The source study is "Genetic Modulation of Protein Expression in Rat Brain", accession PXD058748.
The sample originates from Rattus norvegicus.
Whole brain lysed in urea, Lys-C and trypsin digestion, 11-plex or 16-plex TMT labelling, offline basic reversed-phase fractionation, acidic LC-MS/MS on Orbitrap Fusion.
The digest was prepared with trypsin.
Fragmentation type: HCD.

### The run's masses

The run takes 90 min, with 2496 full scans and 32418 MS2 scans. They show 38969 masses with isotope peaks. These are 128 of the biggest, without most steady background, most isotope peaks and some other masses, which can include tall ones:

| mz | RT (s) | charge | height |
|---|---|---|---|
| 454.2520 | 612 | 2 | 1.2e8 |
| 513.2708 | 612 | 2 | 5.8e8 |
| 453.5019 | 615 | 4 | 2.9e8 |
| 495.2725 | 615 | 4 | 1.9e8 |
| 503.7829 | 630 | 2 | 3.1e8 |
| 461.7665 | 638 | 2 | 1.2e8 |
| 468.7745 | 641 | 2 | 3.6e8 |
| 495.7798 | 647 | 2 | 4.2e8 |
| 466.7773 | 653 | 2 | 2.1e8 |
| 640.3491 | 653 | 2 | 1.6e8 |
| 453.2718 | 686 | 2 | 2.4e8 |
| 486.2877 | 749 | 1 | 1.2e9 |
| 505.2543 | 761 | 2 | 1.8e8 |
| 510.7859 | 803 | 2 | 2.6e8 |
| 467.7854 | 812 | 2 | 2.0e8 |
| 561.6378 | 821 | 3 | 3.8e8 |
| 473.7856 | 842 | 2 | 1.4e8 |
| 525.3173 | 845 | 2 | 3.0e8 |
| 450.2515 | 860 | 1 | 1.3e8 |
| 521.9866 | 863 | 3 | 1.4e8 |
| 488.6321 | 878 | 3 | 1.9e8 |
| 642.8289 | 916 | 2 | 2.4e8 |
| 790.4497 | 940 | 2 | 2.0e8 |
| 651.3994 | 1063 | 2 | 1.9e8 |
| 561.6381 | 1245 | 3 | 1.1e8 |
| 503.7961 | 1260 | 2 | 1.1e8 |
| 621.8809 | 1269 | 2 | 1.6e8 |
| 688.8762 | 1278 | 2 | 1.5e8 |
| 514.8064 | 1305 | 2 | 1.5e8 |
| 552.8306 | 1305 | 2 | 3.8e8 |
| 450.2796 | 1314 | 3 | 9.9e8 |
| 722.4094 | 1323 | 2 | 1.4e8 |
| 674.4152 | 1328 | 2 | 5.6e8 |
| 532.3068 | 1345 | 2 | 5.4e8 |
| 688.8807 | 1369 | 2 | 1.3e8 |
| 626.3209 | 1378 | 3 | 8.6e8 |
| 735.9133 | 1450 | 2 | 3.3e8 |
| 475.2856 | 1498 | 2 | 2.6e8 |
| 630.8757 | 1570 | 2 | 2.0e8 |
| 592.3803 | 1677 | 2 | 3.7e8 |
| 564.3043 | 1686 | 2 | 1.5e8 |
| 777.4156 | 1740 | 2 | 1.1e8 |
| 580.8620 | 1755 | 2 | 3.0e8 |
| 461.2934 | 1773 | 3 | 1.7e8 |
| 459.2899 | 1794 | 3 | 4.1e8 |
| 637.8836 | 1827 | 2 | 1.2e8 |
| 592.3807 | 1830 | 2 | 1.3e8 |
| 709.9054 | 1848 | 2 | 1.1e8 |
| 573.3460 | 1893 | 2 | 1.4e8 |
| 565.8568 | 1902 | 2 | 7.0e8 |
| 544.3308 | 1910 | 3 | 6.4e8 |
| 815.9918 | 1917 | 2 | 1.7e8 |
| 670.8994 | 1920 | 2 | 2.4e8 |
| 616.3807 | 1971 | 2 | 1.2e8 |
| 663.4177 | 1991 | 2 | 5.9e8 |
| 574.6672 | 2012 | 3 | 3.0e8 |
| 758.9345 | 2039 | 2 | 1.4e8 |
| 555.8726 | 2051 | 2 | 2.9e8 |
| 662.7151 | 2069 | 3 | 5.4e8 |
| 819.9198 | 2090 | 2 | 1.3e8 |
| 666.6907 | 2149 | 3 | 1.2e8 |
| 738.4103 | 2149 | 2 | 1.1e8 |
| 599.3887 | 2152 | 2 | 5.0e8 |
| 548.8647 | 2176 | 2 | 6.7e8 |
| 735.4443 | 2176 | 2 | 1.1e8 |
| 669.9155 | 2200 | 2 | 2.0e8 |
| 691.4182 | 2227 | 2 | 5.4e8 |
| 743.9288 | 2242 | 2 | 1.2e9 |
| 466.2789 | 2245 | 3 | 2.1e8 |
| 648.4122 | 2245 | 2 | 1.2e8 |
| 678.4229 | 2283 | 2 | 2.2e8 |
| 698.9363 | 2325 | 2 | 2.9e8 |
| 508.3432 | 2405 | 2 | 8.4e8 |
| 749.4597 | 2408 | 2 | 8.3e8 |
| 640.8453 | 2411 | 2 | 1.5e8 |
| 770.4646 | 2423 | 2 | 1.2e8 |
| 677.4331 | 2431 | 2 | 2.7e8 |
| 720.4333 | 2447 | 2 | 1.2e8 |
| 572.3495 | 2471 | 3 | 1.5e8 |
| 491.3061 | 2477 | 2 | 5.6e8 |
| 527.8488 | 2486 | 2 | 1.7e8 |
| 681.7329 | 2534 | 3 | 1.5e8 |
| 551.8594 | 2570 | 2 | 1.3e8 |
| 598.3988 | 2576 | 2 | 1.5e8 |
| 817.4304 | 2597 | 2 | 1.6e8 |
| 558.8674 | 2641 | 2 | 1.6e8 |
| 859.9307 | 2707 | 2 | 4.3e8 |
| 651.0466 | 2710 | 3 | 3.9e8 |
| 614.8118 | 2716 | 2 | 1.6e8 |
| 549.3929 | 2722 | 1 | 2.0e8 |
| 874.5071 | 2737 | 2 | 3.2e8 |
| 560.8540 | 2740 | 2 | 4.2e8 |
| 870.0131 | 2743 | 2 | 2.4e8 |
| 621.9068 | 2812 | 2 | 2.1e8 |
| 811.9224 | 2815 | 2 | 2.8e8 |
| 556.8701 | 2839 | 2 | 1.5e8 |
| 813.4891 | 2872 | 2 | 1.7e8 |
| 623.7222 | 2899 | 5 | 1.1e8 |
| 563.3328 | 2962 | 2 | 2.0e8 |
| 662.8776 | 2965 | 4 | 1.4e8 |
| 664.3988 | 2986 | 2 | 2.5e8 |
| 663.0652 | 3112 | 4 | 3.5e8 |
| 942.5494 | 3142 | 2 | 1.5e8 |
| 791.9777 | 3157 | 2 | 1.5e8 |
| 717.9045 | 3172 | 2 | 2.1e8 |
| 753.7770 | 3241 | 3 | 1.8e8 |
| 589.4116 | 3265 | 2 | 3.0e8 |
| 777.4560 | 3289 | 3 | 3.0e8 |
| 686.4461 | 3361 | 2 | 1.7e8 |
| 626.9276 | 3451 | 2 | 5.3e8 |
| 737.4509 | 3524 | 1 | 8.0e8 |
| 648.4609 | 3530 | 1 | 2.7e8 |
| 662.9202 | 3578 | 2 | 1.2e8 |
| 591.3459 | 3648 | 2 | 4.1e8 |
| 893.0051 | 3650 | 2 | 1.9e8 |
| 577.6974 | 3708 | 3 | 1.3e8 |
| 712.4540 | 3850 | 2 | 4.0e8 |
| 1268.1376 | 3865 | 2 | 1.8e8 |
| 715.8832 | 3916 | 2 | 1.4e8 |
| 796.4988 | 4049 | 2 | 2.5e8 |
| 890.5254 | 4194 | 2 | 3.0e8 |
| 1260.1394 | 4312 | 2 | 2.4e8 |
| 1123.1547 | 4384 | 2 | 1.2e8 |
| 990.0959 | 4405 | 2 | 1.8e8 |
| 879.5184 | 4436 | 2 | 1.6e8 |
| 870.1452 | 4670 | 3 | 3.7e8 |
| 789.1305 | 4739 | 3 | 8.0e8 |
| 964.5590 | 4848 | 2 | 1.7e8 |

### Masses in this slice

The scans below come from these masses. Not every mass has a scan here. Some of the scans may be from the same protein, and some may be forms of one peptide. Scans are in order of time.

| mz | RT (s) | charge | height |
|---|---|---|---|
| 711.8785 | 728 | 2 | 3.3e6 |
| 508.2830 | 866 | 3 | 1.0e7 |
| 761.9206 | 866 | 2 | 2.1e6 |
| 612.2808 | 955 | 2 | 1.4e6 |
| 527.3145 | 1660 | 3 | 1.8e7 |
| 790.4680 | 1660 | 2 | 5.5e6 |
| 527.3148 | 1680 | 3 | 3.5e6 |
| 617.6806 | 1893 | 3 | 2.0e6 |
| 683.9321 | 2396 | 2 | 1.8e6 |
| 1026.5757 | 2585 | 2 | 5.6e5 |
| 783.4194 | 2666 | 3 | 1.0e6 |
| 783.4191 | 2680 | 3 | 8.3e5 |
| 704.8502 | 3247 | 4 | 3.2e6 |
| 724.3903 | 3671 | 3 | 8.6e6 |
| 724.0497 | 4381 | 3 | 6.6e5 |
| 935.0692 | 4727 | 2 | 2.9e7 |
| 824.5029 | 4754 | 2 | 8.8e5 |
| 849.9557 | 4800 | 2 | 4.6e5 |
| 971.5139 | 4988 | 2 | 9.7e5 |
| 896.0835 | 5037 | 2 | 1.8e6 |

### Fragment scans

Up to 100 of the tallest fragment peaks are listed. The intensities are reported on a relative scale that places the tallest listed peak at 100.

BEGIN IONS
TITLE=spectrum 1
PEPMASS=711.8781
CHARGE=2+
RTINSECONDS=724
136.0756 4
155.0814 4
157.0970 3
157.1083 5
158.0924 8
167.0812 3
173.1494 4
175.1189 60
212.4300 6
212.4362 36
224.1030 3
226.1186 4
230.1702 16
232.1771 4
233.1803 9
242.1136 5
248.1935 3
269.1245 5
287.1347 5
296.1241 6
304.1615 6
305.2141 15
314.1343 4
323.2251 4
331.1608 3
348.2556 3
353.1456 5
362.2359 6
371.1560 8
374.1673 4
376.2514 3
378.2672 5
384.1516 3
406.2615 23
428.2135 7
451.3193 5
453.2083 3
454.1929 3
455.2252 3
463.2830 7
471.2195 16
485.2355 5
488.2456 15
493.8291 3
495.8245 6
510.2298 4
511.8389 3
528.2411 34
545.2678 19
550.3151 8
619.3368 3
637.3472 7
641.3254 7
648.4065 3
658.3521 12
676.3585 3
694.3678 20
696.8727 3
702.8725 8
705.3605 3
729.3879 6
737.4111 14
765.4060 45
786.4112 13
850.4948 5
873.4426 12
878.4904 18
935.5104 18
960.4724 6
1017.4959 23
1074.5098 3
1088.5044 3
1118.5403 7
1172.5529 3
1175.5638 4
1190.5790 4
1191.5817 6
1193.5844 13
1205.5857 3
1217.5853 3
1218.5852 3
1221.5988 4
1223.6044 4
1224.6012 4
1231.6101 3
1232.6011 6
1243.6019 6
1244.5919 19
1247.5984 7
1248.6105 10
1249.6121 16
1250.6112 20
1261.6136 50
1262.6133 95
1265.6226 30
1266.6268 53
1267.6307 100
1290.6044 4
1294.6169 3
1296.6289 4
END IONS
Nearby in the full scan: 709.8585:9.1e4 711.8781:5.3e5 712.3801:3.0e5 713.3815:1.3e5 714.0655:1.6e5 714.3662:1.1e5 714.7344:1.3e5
Fragment ions: 175.1189 y1, 765.4060 b6, 528.2411 y5-NH3, 1017.4959 y11, 406.2615 b1, 694.3678 b5, 545.2678 y5, 935.5104 b8, 878.4904 b7, 471.2195 y4-NH3, 305.2141 tag ion, 488.2456 y4, 737.4111 a6, 786.4112 y8, 658.3521 y6, 873.4426 y9, 702.8725 prec-H2O 2+, 550.3151 b3, 158.0924 y1-NH3, 371.1560 internal-GPSE, 463.2830 b2, 641.3254 y6-NH3, 637.3472 b4, 960.4724 y10, 729.3879 y7, 296.1241 internal-PSE-H2O, 304.1615 y2, 157.1083 y1-H2O, 850.4948 a7, 378.2672 a1, 287.1347 y2-NH3, 242.1136 internal-GPS, 374.1673 y3-NH3, 314.1343 internal-PSE, 224.1030 internal-GPS-H2O, 619.3368 b4-H2O, 676.3585 b5-H2O
Leading candidate: [+304.2071]-TGSSGALGPSER
Match probability: 0.99

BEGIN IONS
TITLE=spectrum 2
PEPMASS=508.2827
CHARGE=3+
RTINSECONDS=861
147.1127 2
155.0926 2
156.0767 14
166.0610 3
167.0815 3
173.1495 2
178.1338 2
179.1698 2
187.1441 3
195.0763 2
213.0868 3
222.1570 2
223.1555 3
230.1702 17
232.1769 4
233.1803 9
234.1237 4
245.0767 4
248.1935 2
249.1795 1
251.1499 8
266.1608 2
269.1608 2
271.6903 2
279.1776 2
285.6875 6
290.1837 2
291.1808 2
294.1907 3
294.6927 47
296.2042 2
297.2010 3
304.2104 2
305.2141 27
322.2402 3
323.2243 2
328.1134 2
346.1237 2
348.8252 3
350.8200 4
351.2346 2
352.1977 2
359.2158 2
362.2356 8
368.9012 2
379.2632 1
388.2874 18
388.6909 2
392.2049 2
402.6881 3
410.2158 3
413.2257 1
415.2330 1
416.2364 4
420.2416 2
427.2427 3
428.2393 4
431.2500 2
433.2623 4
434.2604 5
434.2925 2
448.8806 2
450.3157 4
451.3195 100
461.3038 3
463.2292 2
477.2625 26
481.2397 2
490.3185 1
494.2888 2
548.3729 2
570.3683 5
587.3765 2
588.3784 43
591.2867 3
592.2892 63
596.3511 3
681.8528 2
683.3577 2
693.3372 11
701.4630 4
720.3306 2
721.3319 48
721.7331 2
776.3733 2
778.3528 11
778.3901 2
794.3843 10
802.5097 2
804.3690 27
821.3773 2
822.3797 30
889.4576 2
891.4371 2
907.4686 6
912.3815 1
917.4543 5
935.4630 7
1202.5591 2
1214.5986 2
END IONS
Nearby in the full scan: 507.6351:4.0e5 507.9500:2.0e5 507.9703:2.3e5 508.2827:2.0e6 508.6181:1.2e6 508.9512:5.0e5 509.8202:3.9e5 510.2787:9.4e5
Fragment ions: 451.3195 y1, 592.2892 b3, 721.3319 b4, 294.6927 y2 2+, 588.3784 y2, 822.3797 b5, 305.2141 tag ion, 804.3690 b5-H2O, 477.2625 b2, 693.3372 a4, 794.3843 a5, 362.2356 b1, 251.1499 internal-LH, 935.4630 b6, 907.4686 a6, 570.3683 y2-H2O, 917.4543 b6-H2O, 701.4630 y3, 245.0767 internal-DE, 223.1555 internal-LH-CO, 328.1134 internal-DET-H2O, 351.2346 y3 2+, 802.5097 y4, 434.2925 y1-NH3, 352.1977 internal-TLH, 346.1237 internal-DET, 481.2397 internal-ETLH
Leading candidate: [+304.2071]-GDDETLHK[+304.2071]
Match probability: 0.99

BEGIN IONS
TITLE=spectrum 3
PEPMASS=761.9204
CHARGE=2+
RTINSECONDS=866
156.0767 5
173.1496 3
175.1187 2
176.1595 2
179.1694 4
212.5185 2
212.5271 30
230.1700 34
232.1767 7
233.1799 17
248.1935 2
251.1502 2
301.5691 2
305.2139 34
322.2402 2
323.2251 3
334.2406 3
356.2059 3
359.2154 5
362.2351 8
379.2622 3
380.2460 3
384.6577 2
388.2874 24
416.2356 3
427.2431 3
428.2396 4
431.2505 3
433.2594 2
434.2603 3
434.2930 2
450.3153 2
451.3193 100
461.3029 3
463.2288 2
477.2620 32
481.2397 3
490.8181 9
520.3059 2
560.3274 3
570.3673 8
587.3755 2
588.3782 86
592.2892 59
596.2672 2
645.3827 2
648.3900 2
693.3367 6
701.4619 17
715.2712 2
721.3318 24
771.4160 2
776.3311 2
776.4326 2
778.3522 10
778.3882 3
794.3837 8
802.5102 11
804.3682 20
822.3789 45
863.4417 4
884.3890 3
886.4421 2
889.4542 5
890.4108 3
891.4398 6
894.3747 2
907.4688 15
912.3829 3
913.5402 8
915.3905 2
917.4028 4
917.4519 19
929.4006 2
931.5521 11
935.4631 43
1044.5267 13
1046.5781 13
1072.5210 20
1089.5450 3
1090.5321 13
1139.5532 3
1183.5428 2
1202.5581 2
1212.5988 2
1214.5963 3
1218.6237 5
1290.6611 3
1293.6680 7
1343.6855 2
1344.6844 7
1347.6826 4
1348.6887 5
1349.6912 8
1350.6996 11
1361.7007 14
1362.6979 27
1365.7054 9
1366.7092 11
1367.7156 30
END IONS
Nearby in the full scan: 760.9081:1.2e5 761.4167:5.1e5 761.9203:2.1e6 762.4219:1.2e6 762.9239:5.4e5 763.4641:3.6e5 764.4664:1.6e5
The same neutral mass as scan 2, at another charge and at about the same time. Recurring here: that scan's b3, b4, b5, b6, y1, y2, y3 and y4.
Fragment ions: 451.3193 y1, 588.3782 y2, 592.2892 b3, 822.3789 b5, 935.4631 b6, 305.2139 tag ion, 477.2620 b2, 721.3318 b4, 804.3682 b5-H2O, 1072.5210 b7, 917.4519 b6-H2O, 701.4619 y3, 907.4688 a6, 1044.5267 a7, 1046.5781 y6, 931.5521 y5, 802.5102 y4, 570.3673 y2-H2O, 362.2351 b1, 913.5402 y5-H2O, 794.3837 a5, 693.3367 a4, 481.2397 internal-ETLH, 334.2406 a1, 434.2930 y1-NH3, 251.1502 internal-LH
Leading candidate: [+304.2071]-GDDETLHK[+304.2071]
Match probability: 0.99

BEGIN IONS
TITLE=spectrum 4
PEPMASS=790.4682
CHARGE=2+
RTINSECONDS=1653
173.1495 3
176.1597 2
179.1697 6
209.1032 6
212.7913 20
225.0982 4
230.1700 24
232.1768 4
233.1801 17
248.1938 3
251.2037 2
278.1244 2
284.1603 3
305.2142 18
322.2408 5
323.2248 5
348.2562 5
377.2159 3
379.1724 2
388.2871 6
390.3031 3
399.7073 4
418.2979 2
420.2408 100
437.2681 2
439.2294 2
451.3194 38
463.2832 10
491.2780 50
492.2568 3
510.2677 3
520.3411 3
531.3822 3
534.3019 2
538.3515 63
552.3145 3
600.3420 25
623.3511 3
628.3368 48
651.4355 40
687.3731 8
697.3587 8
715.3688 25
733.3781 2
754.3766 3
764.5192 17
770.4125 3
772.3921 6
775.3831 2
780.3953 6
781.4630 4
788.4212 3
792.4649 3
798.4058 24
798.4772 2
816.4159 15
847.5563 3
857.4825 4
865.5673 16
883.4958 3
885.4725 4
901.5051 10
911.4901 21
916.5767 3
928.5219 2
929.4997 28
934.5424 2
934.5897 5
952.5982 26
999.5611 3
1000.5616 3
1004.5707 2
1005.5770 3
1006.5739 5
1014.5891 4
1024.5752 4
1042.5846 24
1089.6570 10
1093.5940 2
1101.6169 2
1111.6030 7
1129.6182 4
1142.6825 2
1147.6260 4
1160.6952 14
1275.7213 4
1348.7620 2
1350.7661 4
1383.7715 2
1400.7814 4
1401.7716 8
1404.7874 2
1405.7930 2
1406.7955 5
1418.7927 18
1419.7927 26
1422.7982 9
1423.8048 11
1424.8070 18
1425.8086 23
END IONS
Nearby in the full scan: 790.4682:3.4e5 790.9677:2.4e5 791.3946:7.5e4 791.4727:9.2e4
Fragment ions: 420.2408 b1, 538.3515 y2, 491.2780 b2, 628.3368 b3, 651.4355 y3, 451.3194 y1, 929.4997 b6, 952.5982 y6, 715.3688 b4, 600.3420 a3, 798.4058 b5-H2O, 1042.5846 b7, 911.4901 b6-H2O, 305.2142 tag ion, 764.5192 y4, 865.5673 y5, 816.4159 b5, 1160.6952 y8, 901.5051 a6, 1089.6570 y7, 463.2832 a2, 697.3587 b4-H2O, 687.3731 a4, 1111.6030 b8-H2O, 209.1032 internal-AH, 934.5897 y6-H2O, 1014.5891 a7, 225.0982 internal-HS, 781.4630 prec-H2O 2+, 1129.6182 b8, 1024.5752 b7-H2O, 399.7073 b5-H2O 2+, 788.4212 a5, 520.3411 y2-H2O, 847.5563 y5-H2O, 1142.6825 y8-H2O, 1101.6169 a8, 439.2294 internal-HSTL
Leading candidate: [+304.2071]-DAHSTLLSK[+304.2071]
Match probability: 0.99

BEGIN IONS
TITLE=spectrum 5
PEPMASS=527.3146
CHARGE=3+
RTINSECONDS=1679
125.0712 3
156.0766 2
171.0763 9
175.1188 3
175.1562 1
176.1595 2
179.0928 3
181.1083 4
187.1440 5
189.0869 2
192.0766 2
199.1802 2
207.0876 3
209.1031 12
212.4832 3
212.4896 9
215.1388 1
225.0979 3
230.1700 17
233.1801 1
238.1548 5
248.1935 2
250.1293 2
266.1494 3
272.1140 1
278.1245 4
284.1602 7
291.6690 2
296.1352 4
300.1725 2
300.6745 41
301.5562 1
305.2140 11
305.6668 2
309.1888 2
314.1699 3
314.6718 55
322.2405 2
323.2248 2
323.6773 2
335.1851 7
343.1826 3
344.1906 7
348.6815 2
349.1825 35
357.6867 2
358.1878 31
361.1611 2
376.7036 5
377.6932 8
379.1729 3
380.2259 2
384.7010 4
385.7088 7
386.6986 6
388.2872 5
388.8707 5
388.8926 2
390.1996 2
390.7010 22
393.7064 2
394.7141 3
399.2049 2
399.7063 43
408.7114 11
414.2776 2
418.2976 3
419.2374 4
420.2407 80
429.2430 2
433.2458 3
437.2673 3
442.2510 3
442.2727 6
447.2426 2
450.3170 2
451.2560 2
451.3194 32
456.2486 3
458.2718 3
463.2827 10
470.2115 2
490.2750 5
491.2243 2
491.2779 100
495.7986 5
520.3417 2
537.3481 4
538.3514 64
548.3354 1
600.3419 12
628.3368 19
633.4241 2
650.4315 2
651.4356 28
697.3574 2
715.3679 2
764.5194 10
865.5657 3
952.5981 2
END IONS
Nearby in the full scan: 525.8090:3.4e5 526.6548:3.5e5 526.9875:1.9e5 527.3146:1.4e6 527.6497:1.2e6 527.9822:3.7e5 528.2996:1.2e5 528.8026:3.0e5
Same neutral mass as scan 4, at another charge and at about the same time. Recurring here: scan 4's b3, b4, y1, y2, y3, y4, y5 and y6.
Fragment ions: 491.2779 b2, 420.2407 b1, 538.3514 y2, 314.6718 b3 2+, 399.7063 b5-H2O 2+, 349.1825 b4-H2O 2+, 451.3194 y1, 358.1878 b4 2+, 651.4356 y3, 628.3368 b3, 600.3419 a3, 209.1031 internal-AH, 305.2140 tag ion, 408.7114 b5 2+, 764.5194 y4, 463.2827 a2, 171.0763 internal-ST-H2O, 187.1440 internal-TL-CO, 278.1245 internal-AHS-H2O, 296.1352 internal-AHS, 181.1083 internal-AH-CO, 456.2486 b6-H2O 2+, 865.5657 y5, 207.0876 internal-HS-H2O, 225.0979 internal-HS, 520.3417 y2-H2O, 697.3574 b4-H2O, 189.0869 internal-ST, 305.6668 b3-H2O 2+, 715.3679 b4, 952.5981 y6, 633.4241 y3-H2O, 215.1388 internal-TL
Leading candidate: [+304.2071]-DAHSTLLSK[+304.2071]
Match probability: 0.99

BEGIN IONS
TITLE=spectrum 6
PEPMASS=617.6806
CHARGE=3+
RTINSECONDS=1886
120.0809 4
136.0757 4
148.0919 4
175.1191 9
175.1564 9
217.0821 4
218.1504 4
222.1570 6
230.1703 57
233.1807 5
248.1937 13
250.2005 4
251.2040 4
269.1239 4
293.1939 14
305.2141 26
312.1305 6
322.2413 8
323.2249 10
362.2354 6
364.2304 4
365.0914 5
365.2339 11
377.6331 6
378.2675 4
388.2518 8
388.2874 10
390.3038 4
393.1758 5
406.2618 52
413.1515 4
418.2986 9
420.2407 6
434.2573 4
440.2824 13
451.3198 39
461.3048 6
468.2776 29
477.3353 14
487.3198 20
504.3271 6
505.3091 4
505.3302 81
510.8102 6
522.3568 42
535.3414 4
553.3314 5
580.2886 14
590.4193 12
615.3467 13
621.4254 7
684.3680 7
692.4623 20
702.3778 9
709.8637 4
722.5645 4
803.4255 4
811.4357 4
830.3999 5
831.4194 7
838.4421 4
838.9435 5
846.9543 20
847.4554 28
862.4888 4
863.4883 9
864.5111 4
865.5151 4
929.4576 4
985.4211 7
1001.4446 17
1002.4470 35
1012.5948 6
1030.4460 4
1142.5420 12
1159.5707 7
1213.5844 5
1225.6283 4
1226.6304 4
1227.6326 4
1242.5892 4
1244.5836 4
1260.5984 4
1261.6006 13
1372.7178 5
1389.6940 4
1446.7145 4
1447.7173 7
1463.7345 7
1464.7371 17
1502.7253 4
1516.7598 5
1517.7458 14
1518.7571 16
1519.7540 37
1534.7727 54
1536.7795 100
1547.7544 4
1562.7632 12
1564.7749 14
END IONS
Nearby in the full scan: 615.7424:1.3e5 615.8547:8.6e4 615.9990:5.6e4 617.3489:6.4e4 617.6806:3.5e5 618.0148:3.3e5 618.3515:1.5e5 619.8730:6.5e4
Fragment ions: 505.3302 y2-NH3, 522.3568 y2, 451.3198 y1, 468.2776 b1, 305.2141 tag ion, 692.4623 y4, 580.2886 b7 2+, 615.3467 b2, 440.2824 a1, 1142.5420 b7-NH3, 702.3778 b3, 831.4194 b4, 621.4254 y3, 1159.5707 b7, 684.3680 b3-H2O, 510.8102 y7 2+, 1213.5844 b8-NH3, 136.0757 Y immonium, 803.4255 a4, 120.0809 F immonium, 865.5151 y6 iso1, 864.5111 y6
Leading candidate: [+304.2071]-YFSERGDAVAK[+304.2071]
Match probability: 0.99

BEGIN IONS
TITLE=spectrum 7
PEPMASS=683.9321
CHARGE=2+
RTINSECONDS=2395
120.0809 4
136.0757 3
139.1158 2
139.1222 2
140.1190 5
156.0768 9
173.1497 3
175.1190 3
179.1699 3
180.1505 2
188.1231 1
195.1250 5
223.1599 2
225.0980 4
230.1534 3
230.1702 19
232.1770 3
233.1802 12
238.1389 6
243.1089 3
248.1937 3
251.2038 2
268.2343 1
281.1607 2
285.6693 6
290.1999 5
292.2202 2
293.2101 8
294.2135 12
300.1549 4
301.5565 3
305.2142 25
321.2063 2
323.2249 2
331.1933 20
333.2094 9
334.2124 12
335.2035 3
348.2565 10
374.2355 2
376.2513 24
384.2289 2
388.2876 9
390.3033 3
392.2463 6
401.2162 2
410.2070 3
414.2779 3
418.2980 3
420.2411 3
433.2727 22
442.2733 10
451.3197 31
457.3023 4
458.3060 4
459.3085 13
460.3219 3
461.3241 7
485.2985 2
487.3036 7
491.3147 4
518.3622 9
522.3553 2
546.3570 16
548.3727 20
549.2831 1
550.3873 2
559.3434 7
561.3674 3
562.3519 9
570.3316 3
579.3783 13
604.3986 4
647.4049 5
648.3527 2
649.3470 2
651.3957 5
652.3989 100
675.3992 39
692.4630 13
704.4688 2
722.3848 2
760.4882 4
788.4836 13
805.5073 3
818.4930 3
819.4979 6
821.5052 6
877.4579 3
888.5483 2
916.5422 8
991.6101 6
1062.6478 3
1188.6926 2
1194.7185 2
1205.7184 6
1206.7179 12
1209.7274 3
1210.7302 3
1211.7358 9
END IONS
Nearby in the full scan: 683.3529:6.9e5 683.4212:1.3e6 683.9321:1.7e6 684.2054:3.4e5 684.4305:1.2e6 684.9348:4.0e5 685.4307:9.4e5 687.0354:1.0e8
Fragment ions: 675.3992 b4, 451.3197 y1, 305.2142 tag ion, 376.2513 b1, 546.3570 b3, 579.3783 y3, 788.4836 b5, 692.4630 y4, 348.2565 a1, 518.3622 a3, 562.3519 y3-NH3, 916.5422 b7, 487.3036 y7-H2O 2+, 821.5052 y5, 991.6101 y7, 647.4049 a4, 491.3147 y2-NH3, 300.1549 internal-AVE, 760.4882 a5, 561.3674 y3-H2O, 888.5483 a7
Leading candidate: [+304.2071]-AAVELAGK[+304.2071]
Match probability: 0.65

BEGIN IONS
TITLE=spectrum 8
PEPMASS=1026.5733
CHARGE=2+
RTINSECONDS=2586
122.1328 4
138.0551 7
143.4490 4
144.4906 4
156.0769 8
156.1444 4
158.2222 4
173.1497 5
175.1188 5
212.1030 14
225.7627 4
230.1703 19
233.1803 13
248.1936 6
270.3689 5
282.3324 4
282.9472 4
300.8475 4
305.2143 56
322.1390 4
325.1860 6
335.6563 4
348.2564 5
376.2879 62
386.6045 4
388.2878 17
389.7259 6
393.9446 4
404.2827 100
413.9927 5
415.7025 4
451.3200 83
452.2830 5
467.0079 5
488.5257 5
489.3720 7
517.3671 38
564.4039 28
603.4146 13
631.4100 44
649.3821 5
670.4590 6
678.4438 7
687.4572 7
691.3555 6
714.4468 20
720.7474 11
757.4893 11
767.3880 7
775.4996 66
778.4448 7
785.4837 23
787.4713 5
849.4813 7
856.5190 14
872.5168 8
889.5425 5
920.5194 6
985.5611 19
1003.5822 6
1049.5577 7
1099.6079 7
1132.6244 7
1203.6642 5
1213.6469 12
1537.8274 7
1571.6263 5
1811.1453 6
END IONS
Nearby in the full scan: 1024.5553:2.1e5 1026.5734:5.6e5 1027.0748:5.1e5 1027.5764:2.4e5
Fragment ions: 404.2827 b1, 451.3200 y1, 775.4996 y4, 376.2879 a1, 305.2143 tag ion, 631.4100 b3, 517.3671 b2, 564.4039 y2, 785.4837 b5-CH4SO, 714.4468 b4-CH4SO, 985.5611 b7-CH4SO, 212.1030 internal-NP, 856.5190 b6-CH4SO, 603.4146 a3, 1213.6469 b9-CH4SO, 757.4893 y4-H2O, 872.5168 y5-NH3, 1099.6079 b8-CH4SO, 1049.5577 b7, 1132.6244 y7, 1537.8274 b12-CH4SO, 678.4438 y3, 489.3720 a2, 849.4813 b5, 778.4448 b4, 1003.5822 y6, 920.5194 b6, 325.1860 internal-PNI, 889.5425 y5, 1203.6642 y8
Leading candidate: [+304.2071]-VLNM[+15.9949]AAENNPNIK[+304.2071]
Match probability: 0.99

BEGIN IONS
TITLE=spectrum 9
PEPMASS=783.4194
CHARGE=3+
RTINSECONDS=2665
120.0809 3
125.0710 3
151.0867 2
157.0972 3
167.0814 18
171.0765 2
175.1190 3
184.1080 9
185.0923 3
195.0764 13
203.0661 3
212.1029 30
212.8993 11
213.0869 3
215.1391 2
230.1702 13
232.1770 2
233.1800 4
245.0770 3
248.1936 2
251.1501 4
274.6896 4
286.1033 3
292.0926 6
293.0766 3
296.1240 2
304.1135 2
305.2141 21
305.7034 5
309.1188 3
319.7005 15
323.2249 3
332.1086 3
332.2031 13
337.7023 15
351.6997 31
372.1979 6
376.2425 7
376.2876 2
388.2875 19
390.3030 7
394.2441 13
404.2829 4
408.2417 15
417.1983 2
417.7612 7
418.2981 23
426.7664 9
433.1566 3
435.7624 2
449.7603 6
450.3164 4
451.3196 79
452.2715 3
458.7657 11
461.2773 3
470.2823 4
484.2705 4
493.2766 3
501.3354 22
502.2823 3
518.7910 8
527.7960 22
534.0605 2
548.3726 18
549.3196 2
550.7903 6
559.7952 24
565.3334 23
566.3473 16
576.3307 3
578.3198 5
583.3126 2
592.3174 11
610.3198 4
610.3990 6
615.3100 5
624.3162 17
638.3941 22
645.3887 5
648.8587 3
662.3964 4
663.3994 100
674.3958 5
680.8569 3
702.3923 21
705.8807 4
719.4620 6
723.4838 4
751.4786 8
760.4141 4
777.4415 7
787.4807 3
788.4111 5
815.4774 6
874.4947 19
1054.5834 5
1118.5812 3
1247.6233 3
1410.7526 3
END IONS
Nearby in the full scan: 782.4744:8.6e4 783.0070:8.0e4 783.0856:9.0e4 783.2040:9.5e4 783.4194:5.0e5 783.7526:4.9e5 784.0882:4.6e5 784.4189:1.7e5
Fragment ions: 663.3994 y3, 451.3196 y1, 351.6997 b3 2+, 212.1029 internal-NP, 559.7952 b7 2+, 418.2981 b1, 565.3334 b2, 638.3941 b3-CH4SO, 501.3354 b2-CH4SO, 305.2141 tag ion, 702.3923 b3, 874.4947 y5, 624.3162 b8 2+, 566.3473 y2, 408.2417 b4 2+, 332.2031 y3 2+, 458.7657 b5 2+, 184.1080 internal-NP-CO, 751.4786 b4-CH4SO, 390.3030 a1, 777.4415 y4, 815.4774 b4, 550.7903 b7-H2O 2+, 449.7603 b5-H2O 2+, 674.3958 a3, 1054.5834 b7-CH4SO, 615.3100 b8-H2O 2+, 645.3887 y3-H2O, 251.1501 internal-HL, 760.4141 y4-NH3, 245.0770 internal-DE, 433.1566 internal-TSDE, 213.0869 internal-PD, 1118.5812 b7, 332.1086 internal-SDE, 185.0923 internal-PD-CO, 787.4807 a4, 286.1033 internal-TSD-H2O, 502.2823 b6 2+, 203.0661 internal-SD, 1410.7526 b10-CH4SO, 493.2766 b6-H2O 2+, 1247.6233 b8, 680.8569 b9 2+, 417.1983 internal-LTSD, 215.1391 internal-LT, 549.3196 y2-NH3, 304.1135 internal-TSD
Leading candidate: [+304.2071]-LM[+15.9949]HLTSDELNPNPDK[+304.2071]
Match probability: 0.99

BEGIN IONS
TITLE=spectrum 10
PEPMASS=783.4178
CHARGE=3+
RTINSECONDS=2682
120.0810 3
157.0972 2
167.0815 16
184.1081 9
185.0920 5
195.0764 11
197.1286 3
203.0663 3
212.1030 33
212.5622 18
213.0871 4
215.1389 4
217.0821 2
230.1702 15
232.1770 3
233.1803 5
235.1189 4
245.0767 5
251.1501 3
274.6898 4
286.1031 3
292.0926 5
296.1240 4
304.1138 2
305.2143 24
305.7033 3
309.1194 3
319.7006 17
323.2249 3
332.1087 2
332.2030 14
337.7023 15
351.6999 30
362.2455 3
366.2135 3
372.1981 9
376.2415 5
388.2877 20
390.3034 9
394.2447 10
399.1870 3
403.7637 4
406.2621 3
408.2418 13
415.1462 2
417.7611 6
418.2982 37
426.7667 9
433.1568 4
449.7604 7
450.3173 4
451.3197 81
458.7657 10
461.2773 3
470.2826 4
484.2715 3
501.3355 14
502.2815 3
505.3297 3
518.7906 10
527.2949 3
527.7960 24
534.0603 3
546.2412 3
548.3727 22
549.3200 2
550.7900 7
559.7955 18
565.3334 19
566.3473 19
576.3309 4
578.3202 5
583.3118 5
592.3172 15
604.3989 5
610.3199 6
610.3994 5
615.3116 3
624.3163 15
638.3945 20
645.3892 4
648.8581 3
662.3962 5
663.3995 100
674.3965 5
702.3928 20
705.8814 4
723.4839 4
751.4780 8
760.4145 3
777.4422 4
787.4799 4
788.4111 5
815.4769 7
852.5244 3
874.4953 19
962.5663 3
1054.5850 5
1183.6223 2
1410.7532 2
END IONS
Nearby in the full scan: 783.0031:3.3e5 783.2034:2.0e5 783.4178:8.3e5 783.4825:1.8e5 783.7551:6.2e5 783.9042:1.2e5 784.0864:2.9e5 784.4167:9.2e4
Same precursor as scan 9 and at about the same time. The peaks in common include that scan's b7 2+, b8 2+, y1, y2, y3, y3 2+, y4 and y5.
Fragment ions: 663.3995 y3, 451.3197 y1, 418.2982 b1, 212.1030 internal-NP, 351.6999 b3 2+, 305.2143 tag ion, 702.3928 b3, 638.3945 b3-CH4SO, 874.4953 y5, 566.3473 y2, 565.3334 b2, 559.7955 b7 2+, 624.3163 b8 2+, 501.3355 b2-CH4SO, 332.2030 y3 2+, 408.2418 b4 2+, 458.7657 b5 2+, 390.3034 a1, 184.1081 internal-NP-CO, 751.4780 b4-CH4SO, 449.7604 b5-H2O 2+, 815.4769 b4, 550.7900 b7-H2O 2+, 674.3965 a3, 1054.5850 b7-CH4SO, 245.0767 internal-DE, 185.0920 internal-PD-CO, 215.1389 internal-LT, 433.1568 internal-TSDE, 777.4422 y4, 645.3892 y3-H2O, 787.4799 a4, 213.0871 internal-PD, 760.4145 y4-NH3, 615.3116 b8-H2O 2+, 197.1286 internal-LT-H2O, 286.1031 internal-TSD-H2O, 251.1501 internal-HL, 852.5244 b5-CH4SO, 203.0663 internal-SD, 502.2815 b6 2+, 332.1087 internal-SDE, 1410.7532 b10-CH4SO, 304.1138 internal-TSD, 1183.6223 b8-CH4SO, 217.0821 internal-DE-CO, 549.3200 y2-NH3
Leading candidate: [+304.2071]-LM[+15.9949]HLTSDELNPNPDK[+304.2071]
Match probability: 0.99

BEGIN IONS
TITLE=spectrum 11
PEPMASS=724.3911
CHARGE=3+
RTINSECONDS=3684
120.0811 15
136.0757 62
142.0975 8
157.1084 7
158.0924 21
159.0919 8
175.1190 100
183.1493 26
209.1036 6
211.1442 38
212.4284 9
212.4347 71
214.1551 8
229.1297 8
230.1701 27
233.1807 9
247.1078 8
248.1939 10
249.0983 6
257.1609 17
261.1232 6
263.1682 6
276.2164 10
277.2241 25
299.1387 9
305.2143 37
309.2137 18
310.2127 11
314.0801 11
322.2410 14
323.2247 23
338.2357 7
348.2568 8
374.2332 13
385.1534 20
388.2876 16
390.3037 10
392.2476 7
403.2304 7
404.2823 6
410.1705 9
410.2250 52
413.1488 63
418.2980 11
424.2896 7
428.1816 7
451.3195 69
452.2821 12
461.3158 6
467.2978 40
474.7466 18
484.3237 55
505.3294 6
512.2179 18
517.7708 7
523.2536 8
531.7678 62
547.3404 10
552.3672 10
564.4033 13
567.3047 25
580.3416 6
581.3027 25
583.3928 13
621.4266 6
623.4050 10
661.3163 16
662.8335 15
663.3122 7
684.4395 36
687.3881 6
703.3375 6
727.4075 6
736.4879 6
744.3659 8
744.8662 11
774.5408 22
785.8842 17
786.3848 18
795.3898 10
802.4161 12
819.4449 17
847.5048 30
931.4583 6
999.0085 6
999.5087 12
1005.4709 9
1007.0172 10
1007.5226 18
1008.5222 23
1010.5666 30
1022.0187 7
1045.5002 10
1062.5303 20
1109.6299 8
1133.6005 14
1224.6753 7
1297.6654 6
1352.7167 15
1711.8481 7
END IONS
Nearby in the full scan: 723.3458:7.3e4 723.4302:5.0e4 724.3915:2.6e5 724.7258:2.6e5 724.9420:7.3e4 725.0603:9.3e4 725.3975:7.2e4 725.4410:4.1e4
Fragment ions: 175.1190 y1, 136.0757 Y immonium, 531.7678 b6 2+, 484.3237 y4, 410.2250 b4 2+, 467.2978 y4-NH3, 211.1442 internal-PL, 305.2143 tag ion, 684.4395 y6, 1010.5666 y8, 847.5048 y7, 183.1493 internal-PL-CO, 581.3027 b7 2+, 158.0924 y1-NH3, 1062.5303 b6, 786.3848 b10-H2O 2+ iso1, 474.7466 b5 2+, 257.1609 y2-NH3, 819.4449 b4, 785.8842 b10-H2O 2+, 1352.7167 y11, 662.8335 b8 2+, 583.3928 y5, 802.4161 b4-NH3, 310.2127 internal-VPL, 744.8662 b9 2+ iso1, 1045.5002 b6-NH3, 410.1705 internal-YYT-H2O, 523.2536 b6-NH3 2+, 159.0919 W immonium, 1109.6299 y9, 744.3659 b9 2+, 428.1816 internal-YYT, 157.1084 y1-H2O, 687.3881 b3-NH3, 931.4583 b5-NH3, 461.3158 b1
Leading candidate: [+304.2071]-RGWDENVYYTVPLVR
Match probability: 0.99

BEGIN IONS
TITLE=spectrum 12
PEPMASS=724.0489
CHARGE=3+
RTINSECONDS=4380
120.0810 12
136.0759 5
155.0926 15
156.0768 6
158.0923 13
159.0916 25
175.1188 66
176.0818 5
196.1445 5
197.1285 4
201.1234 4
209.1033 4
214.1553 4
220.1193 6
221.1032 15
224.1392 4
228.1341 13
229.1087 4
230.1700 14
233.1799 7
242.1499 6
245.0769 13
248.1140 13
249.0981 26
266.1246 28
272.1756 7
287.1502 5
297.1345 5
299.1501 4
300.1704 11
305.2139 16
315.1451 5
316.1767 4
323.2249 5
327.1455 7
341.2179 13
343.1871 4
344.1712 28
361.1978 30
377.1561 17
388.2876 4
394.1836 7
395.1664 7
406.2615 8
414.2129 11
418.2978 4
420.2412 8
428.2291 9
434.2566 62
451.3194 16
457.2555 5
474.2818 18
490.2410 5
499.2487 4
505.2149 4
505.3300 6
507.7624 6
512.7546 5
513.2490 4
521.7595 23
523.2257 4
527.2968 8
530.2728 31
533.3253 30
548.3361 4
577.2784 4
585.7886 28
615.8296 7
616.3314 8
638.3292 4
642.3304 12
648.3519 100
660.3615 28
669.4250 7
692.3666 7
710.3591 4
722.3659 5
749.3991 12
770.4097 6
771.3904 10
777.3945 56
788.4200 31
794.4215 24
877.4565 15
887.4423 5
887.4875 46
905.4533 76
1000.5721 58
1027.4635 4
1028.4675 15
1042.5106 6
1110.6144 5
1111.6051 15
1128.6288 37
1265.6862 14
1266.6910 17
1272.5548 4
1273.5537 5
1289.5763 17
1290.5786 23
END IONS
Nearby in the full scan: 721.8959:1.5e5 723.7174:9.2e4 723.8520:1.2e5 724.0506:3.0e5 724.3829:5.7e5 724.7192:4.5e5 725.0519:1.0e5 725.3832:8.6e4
Fragment ions: 648.3519 b3, 905.4533 b5, 175.1188 y1, 434.2566 b1, 1000.5721 y7, 777.3945 b4, 887.4875 y6, 1128.6288 y8, 788.4200 y5, 533.3253 b2, 361.1978 y2, 585.7886 b7 2+, 660.3615 y4, 344.1712 y2-NH3, 266.1246 internal-QH, 159.0916 W immonium, 521.7595 b6 2+, 474.2818 y3, 1266.6910 y9 iso1, 377.1561 internal-EQH-H2O, 305.2139 tag ion, 1111.6051 y8-NH3, 877.4565 a5, 1265.6862 y9, 341.2179 internal-QLV, 158.0923 y1-NH3, 245.0769 internal-DE, 228.1341 internal-VQ, 749.3991 a4, 642.3304 b8 2+, 300.1704 internal-WL, 414.2129 internal-VQW, 771.3904 y5-NH3, 428.2291 internal-QWL, 406.2615 a1, 527.2968 internal-LVQW, 272.1756 internal-WL-CO, 394.1836 internal-QHQ, 395.1664 internal-EQH, 505.3300 a2, 1042.5106 b6, 242.1499 internal-QL, 287.1502 internal-QW-CO, 315.1451 internal-QW, 457.2555 y3-NH3, 887.4423 b5-H2O, 512.7546 b6-H2O 2+, 577.2784 b7-NH3 2+, 214.1553 internal-QL-CO, 513.2490 b6-NH3 2+, 343.1871 y2-H2O, 523.2257 internal-EQHQ
Leading candidate: [+304.2071]-EVDEQHQLVQWLWR
Match probability: 0.99

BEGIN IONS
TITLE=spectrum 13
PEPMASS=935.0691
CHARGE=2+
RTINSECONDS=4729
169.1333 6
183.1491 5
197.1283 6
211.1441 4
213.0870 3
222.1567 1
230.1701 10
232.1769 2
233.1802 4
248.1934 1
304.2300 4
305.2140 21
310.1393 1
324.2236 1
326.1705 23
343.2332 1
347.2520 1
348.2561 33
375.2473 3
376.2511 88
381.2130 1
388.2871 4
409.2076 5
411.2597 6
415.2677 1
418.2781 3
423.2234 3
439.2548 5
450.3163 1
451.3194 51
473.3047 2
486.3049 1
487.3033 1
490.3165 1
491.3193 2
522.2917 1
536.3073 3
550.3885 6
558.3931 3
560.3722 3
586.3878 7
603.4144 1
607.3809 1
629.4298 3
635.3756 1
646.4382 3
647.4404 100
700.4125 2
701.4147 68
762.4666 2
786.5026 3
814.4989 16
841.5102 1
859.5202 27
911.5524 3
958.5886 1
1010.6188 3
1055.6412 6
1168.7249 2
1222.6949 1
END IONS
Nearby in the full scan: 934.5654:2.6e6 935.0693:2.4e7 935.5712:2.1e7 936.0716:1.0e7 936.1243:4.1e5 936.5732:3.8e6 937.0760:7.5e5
Fragment ions: 647.4404 y3, 376.2511 b1, 701.4147 b4, 451.3194 y1, 348.2561 a1, 859.5202 y5, 326.1705 internal-PLD, 305.2140 tag ion, 814.4989 b5, 586.3878 b3, 197.1283 internal-PV, 169.1333 internal-PV-CO, 1055.6412 y7, 550.3885 y2, 409.2076 internal-PVPD, 439.2548 internal-PLDI, 183.1491 internal-PL-CO, 211.1441 internal-PL, 1010.6188 b7, 786.5026 a5, 629.4298 y3-H2O, 558.3931 a3, 911.5524 b6, 536.3073 internal-PLDIP, 213.0870 internal-PD, 473.3047 b2, 762.4666 y4, 1168.7249 y8, 958.5886 y6, 635.3756 internal-PLDIPV, 310.1393 internal-PDP, 1222.6949 b9, 841.5102 y5-H2O
Leading candidate: [+304.2071]-APLDIPVPDPVK[+304.2071]
Match probability: 0.99

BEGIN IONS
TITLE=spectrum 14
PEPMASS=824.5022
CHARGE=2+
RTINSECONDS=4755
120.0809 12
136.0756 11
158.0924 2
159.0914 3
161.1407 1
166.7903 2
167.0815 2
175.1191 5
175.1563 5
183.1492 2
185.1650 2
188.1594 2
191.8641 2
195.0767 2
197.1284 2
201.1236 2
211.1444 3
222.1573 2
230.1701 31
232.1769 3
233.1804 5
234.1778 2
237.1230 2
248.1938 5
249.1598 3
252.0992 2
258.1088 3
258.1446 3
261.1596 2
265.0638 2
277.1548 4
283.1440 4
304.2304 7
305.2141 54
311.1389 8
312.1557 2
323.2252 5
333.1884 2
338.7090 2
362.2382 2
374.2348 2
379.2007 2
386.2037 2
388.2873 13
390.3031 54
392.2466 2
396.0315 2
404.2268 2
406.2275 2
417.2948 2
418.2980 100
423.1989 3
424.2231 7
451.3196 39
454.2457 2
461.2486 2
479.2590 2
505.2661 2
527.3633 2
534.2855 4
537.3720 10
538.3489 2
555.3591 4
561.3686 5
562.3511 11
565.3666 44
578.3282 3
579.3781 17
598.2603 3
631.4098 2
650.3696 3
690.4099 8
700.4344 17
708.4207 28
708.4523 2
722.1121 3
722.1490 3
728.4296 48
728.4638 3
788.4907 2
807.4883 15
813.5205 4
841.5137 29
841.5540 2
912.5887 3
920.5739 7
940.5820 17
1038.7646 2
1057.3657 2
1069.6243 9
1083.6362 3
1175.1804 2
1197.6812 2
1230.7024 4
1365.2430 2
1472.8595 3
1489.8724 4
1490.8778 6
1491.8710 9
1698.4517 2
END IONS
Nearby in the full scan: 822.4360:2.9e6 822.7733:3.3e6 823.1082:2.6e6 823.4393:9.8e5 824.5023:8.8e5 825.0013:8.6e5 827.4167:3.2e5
Fragment ions: 418.2980 b1, 305.2141 tag ion, 390.3031 a1, 728.4296 b3, 565.3666 b2, 451.3196 y1, 841.5137 b4, 708.4207 y3, 579.3781 y2, 700.4344 a3, 940.5820 b5, 807.4883 y4, 120.0809 F immonium, 562.3511 y2-NH3, 136.0756 Y immonium, 537.3720 a2, 1069.6243 b6, 690.4099 y3-H2O, 311.1389 internal-FY, 424.2231 internal-FYL, 920.5739 y5, 561.3686 y2-H2O, 283.1440 internal-FY-CO, 813.5205 a4, 1230.7024 y7, 277.1548 internal-YL, 1083.6362 y6, 258.1088 internal-EQ, 912.5887 a5, 249.1598 internal-YL-CO, 505.2661 internal-YLVE, 1197.6812 b7
Leading candidate: [+304.2071]-IFYLVEQK[+304.2071]
Match probability: 0.99

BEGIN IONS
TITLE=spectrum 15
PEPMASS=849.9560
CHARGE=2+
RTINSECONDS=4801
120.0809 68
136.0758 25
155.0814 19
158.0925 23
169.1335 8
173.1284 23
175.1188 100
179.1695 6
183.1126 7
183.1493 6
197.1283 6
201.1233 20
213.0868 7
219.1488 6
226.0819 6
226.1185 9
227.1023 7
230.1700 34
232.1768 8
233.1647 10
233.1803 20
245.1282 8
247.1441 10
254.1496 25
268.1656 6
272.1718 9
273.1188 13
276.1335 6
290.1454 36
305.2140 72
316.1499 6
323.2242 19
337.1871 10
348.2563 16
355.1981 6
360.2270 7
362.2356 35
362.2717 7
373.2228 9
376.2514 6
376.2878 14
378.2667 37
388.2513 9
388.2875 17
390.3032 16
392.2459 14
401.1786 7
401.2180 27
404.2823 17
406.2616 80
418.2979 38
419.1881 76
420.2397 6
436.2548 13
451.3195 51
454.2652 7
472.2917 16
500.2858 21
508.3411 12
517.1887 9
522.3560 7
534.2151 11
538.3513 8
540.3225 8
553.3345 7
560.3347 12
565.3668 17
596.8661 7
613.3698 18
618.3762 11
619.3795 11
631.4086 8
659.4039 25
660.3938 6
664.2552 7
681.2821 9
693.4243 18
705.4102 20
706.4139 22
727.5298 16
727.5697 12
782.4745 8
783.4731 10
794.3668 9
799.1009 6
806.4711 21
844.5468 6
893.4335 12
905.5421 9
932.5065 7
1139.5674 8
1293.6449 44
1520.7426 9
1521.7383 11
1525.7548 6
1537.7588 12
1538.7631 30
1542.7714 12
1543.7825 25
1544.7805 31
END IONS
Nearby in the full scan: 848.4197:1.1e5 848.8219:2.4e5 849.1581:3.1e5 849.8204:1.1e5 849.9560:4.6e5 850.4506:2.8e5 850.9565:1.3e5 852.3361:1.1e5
Fragment ions: 175.1188 y1, 406.2616 b1, 419.1881 y3, 305.2140 tag ion, 120.0809 F immonium, 1293.6449 y11, 378.2667 a1, 290.1454 y2, 401.2180 internal-PGVF, 254.1496 internal-PGV, 659.4039 b4, 158.0925 y1-NH3, 500.2858 internal-PGVFV, 806.4711 b5, 613.3698 internal-PGVFVL, 273.1188 y2-NH3, 560.3347 b3, 893.4335 y7, 534.2151 y4, 681.2821 y5, 794.3668 y6, 517.1887 y4-NH3, 905.5421 b6, 631.4086 a4, 1139.5674 y9, 401.1786 y3-H2O, 664.2552 y5-NH3, 360.2270 internal-FVL
Leading candidate: [+304.2071]-TPGVFVLFDEDR
Match probability: 0.99

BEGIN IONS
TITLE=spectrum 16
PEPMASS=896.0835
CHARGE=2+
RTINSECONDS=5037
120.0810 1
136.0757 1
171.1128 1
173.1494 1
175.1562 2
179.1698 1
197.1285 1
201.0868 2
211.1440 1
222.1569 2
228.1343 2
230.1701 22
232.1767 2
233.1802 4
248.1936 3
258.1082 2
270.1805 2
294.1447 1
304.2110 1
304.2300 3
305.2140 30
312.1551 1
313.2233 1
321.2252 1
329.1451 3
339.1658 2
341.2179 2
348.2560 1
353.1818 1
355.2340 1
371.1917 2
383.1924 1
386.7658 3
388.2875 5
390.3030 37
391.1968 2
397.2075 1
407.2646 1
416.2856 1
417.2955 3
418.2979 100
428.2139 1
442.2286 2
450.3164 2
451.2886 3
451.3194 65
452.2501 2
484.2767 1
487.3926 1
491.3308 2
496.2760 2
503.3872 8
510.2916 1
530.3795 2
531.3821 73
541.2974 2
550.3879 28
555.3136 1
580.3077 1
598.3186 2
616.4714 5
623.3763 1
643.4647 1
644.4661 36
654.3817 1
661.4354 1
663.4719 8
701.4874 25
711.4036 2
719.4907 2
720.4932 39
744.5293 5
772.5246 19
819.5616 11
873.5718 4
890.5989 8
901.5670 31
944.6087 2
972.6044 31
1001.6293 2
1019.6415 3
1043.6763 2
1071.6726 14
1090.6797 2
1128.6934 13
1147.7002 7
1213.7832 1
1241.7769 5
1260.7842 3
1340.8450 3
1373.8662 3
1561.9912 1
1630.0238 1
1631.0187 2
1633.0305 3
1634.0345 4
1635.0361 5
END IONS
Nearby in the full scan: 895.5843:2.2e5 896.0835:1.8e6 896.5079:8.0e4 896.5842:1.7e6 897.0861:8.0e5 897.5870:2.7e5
Fragment ions: 418.2979 b1, 531.3821 b2, 451.3194 y1, 720.4932 y4, 390.3030 a1, 644.4661 b3, 901.5670 b6, 972.6044 b7, 305.2140 tag ion, 550.3879 y2, 701.4874 b4, 772.5246 b5, 1071.6726 b8, 1128.6934 b9, 819.5616 y5, 503.3872 a2, 663.4719 y3, 890.5989 y6, 1147.7002 y9, 616.4714 a3, 744.5293 a5, 1241.7769 b10, 873.5718 y6-NH3, 1260.7842 y10, 1019.6415 y7, 329.1451 internal-GAEA, 1340.8450 b11, 1373.8662 y11, 201.0868 internal-AE, 341.2179 internal-AVGL, 1043.6763 a8, 258.1082 internal-GAE, 1090.6797 y8, 270.1805 internal-VGL, 371.1917 internal-LGAE, 944.6087 a7, 1001.6293 y7-H2O, 228.1343 internal-AVG, 1213.7832 a10, 171.1128 internal-LG, 355.2340 internal-LLGA
Leading candidate: [+304.2071]-LLLGAEAVGLVK[+304.2071]
Match probability: 0.99

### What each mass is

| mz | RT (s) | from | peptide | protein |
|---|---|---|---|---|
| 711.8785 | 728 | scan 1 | [+304.2071]-TGSSGALGPSER | Ppp1r12c |
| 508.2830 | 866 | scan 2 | [+304.2071]-GDDETLHK[+304.2071] | Myh10 |
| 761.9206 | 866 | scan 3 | [+304.2071]-GDDETLHK[+304.2071] | Myh10 |
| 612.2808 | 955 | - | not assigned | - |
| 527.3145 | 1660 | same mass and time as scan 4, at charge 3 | [+304.2071]-DAHSTLLSK[+304.2071] | Nipsnap1 |
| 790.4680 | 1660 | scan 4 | [+304.2071]-DAHSTLLSK[+304.2071] | Nipsnap1 |
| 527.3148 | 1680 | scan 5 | [+304.2071]-DAHSTLLSK[+304.2071] | Nipsnap1 |
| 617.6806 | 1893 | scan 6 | [+304.2071]-YFSERGDAVAK[+304.2071] | Psme1 (or a close relative) |
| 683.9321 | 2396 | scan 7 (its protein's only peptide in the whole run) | [+304.2071]-AAVELAGK[+304.2071] (uncertain) | Glyctk, if the peptide is right (rests on one peptide) |
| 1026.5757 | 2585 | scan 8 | [+304.2071]-VLNM[+15.9949]AAENNPNIK[+304.2071] | Nrxn3 |
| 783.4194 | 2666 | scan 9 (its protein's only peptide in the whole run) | [+304.2071]-LM[+15.9949]HLTSDELNPNPDK[+304.2071] | Nudcd1 (rests on one peptide) |
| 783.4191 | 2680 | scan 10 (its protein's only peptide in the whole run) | [+304.2071]-LM[+15.9949]HLTSDELNPNPDK[+304.2071] | Nudcd1 (rests on one peptide) |
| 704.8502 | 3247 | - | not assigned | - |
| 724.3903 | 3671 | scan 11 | [+304.2071]-RGWDENVYYTVPLVR | Nipsnap1 |
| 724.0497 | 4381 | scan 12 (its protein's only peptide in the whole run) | [+304.2071]-EVDEQHQLVQWLWR | Herc1 (rests on one peptide) |
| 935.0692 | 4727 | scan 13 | [+304.2071]-APLDIPVPDPVK[+304.2071] | Psme1 |
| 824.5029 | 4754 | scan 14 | [+304.2071]-IFYLVEQK[+304.2071] | Hars2 |
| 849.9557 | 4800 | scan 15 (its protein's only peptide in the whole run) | [+304.2071]-TPGVFVLFDEDR | Fbxo31 (rests on one peptide) |
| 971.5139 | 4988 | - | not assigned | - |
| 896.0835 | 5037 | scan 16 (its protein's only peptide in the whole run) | [+304.2071]-LLLGAEAVGLVK[+304.2071] | Ano10 (rests on one peptide) |

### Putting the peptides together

- Scans 4, 5 and 11: 2 peptides of Nipsnap homolog 1 (Nipsnap1, A0A8I6ALY8). These scans cover residues 87-95 and 284-298 of its 314 residues.
- Scans 6 and 13: 2 peptides of Proteasome activator complex subunit 1 (Psme1, Q63797). These scans cover residues 59-70 and 177-187 of its 249 residues. 1 of the peptides could also come from a close relative.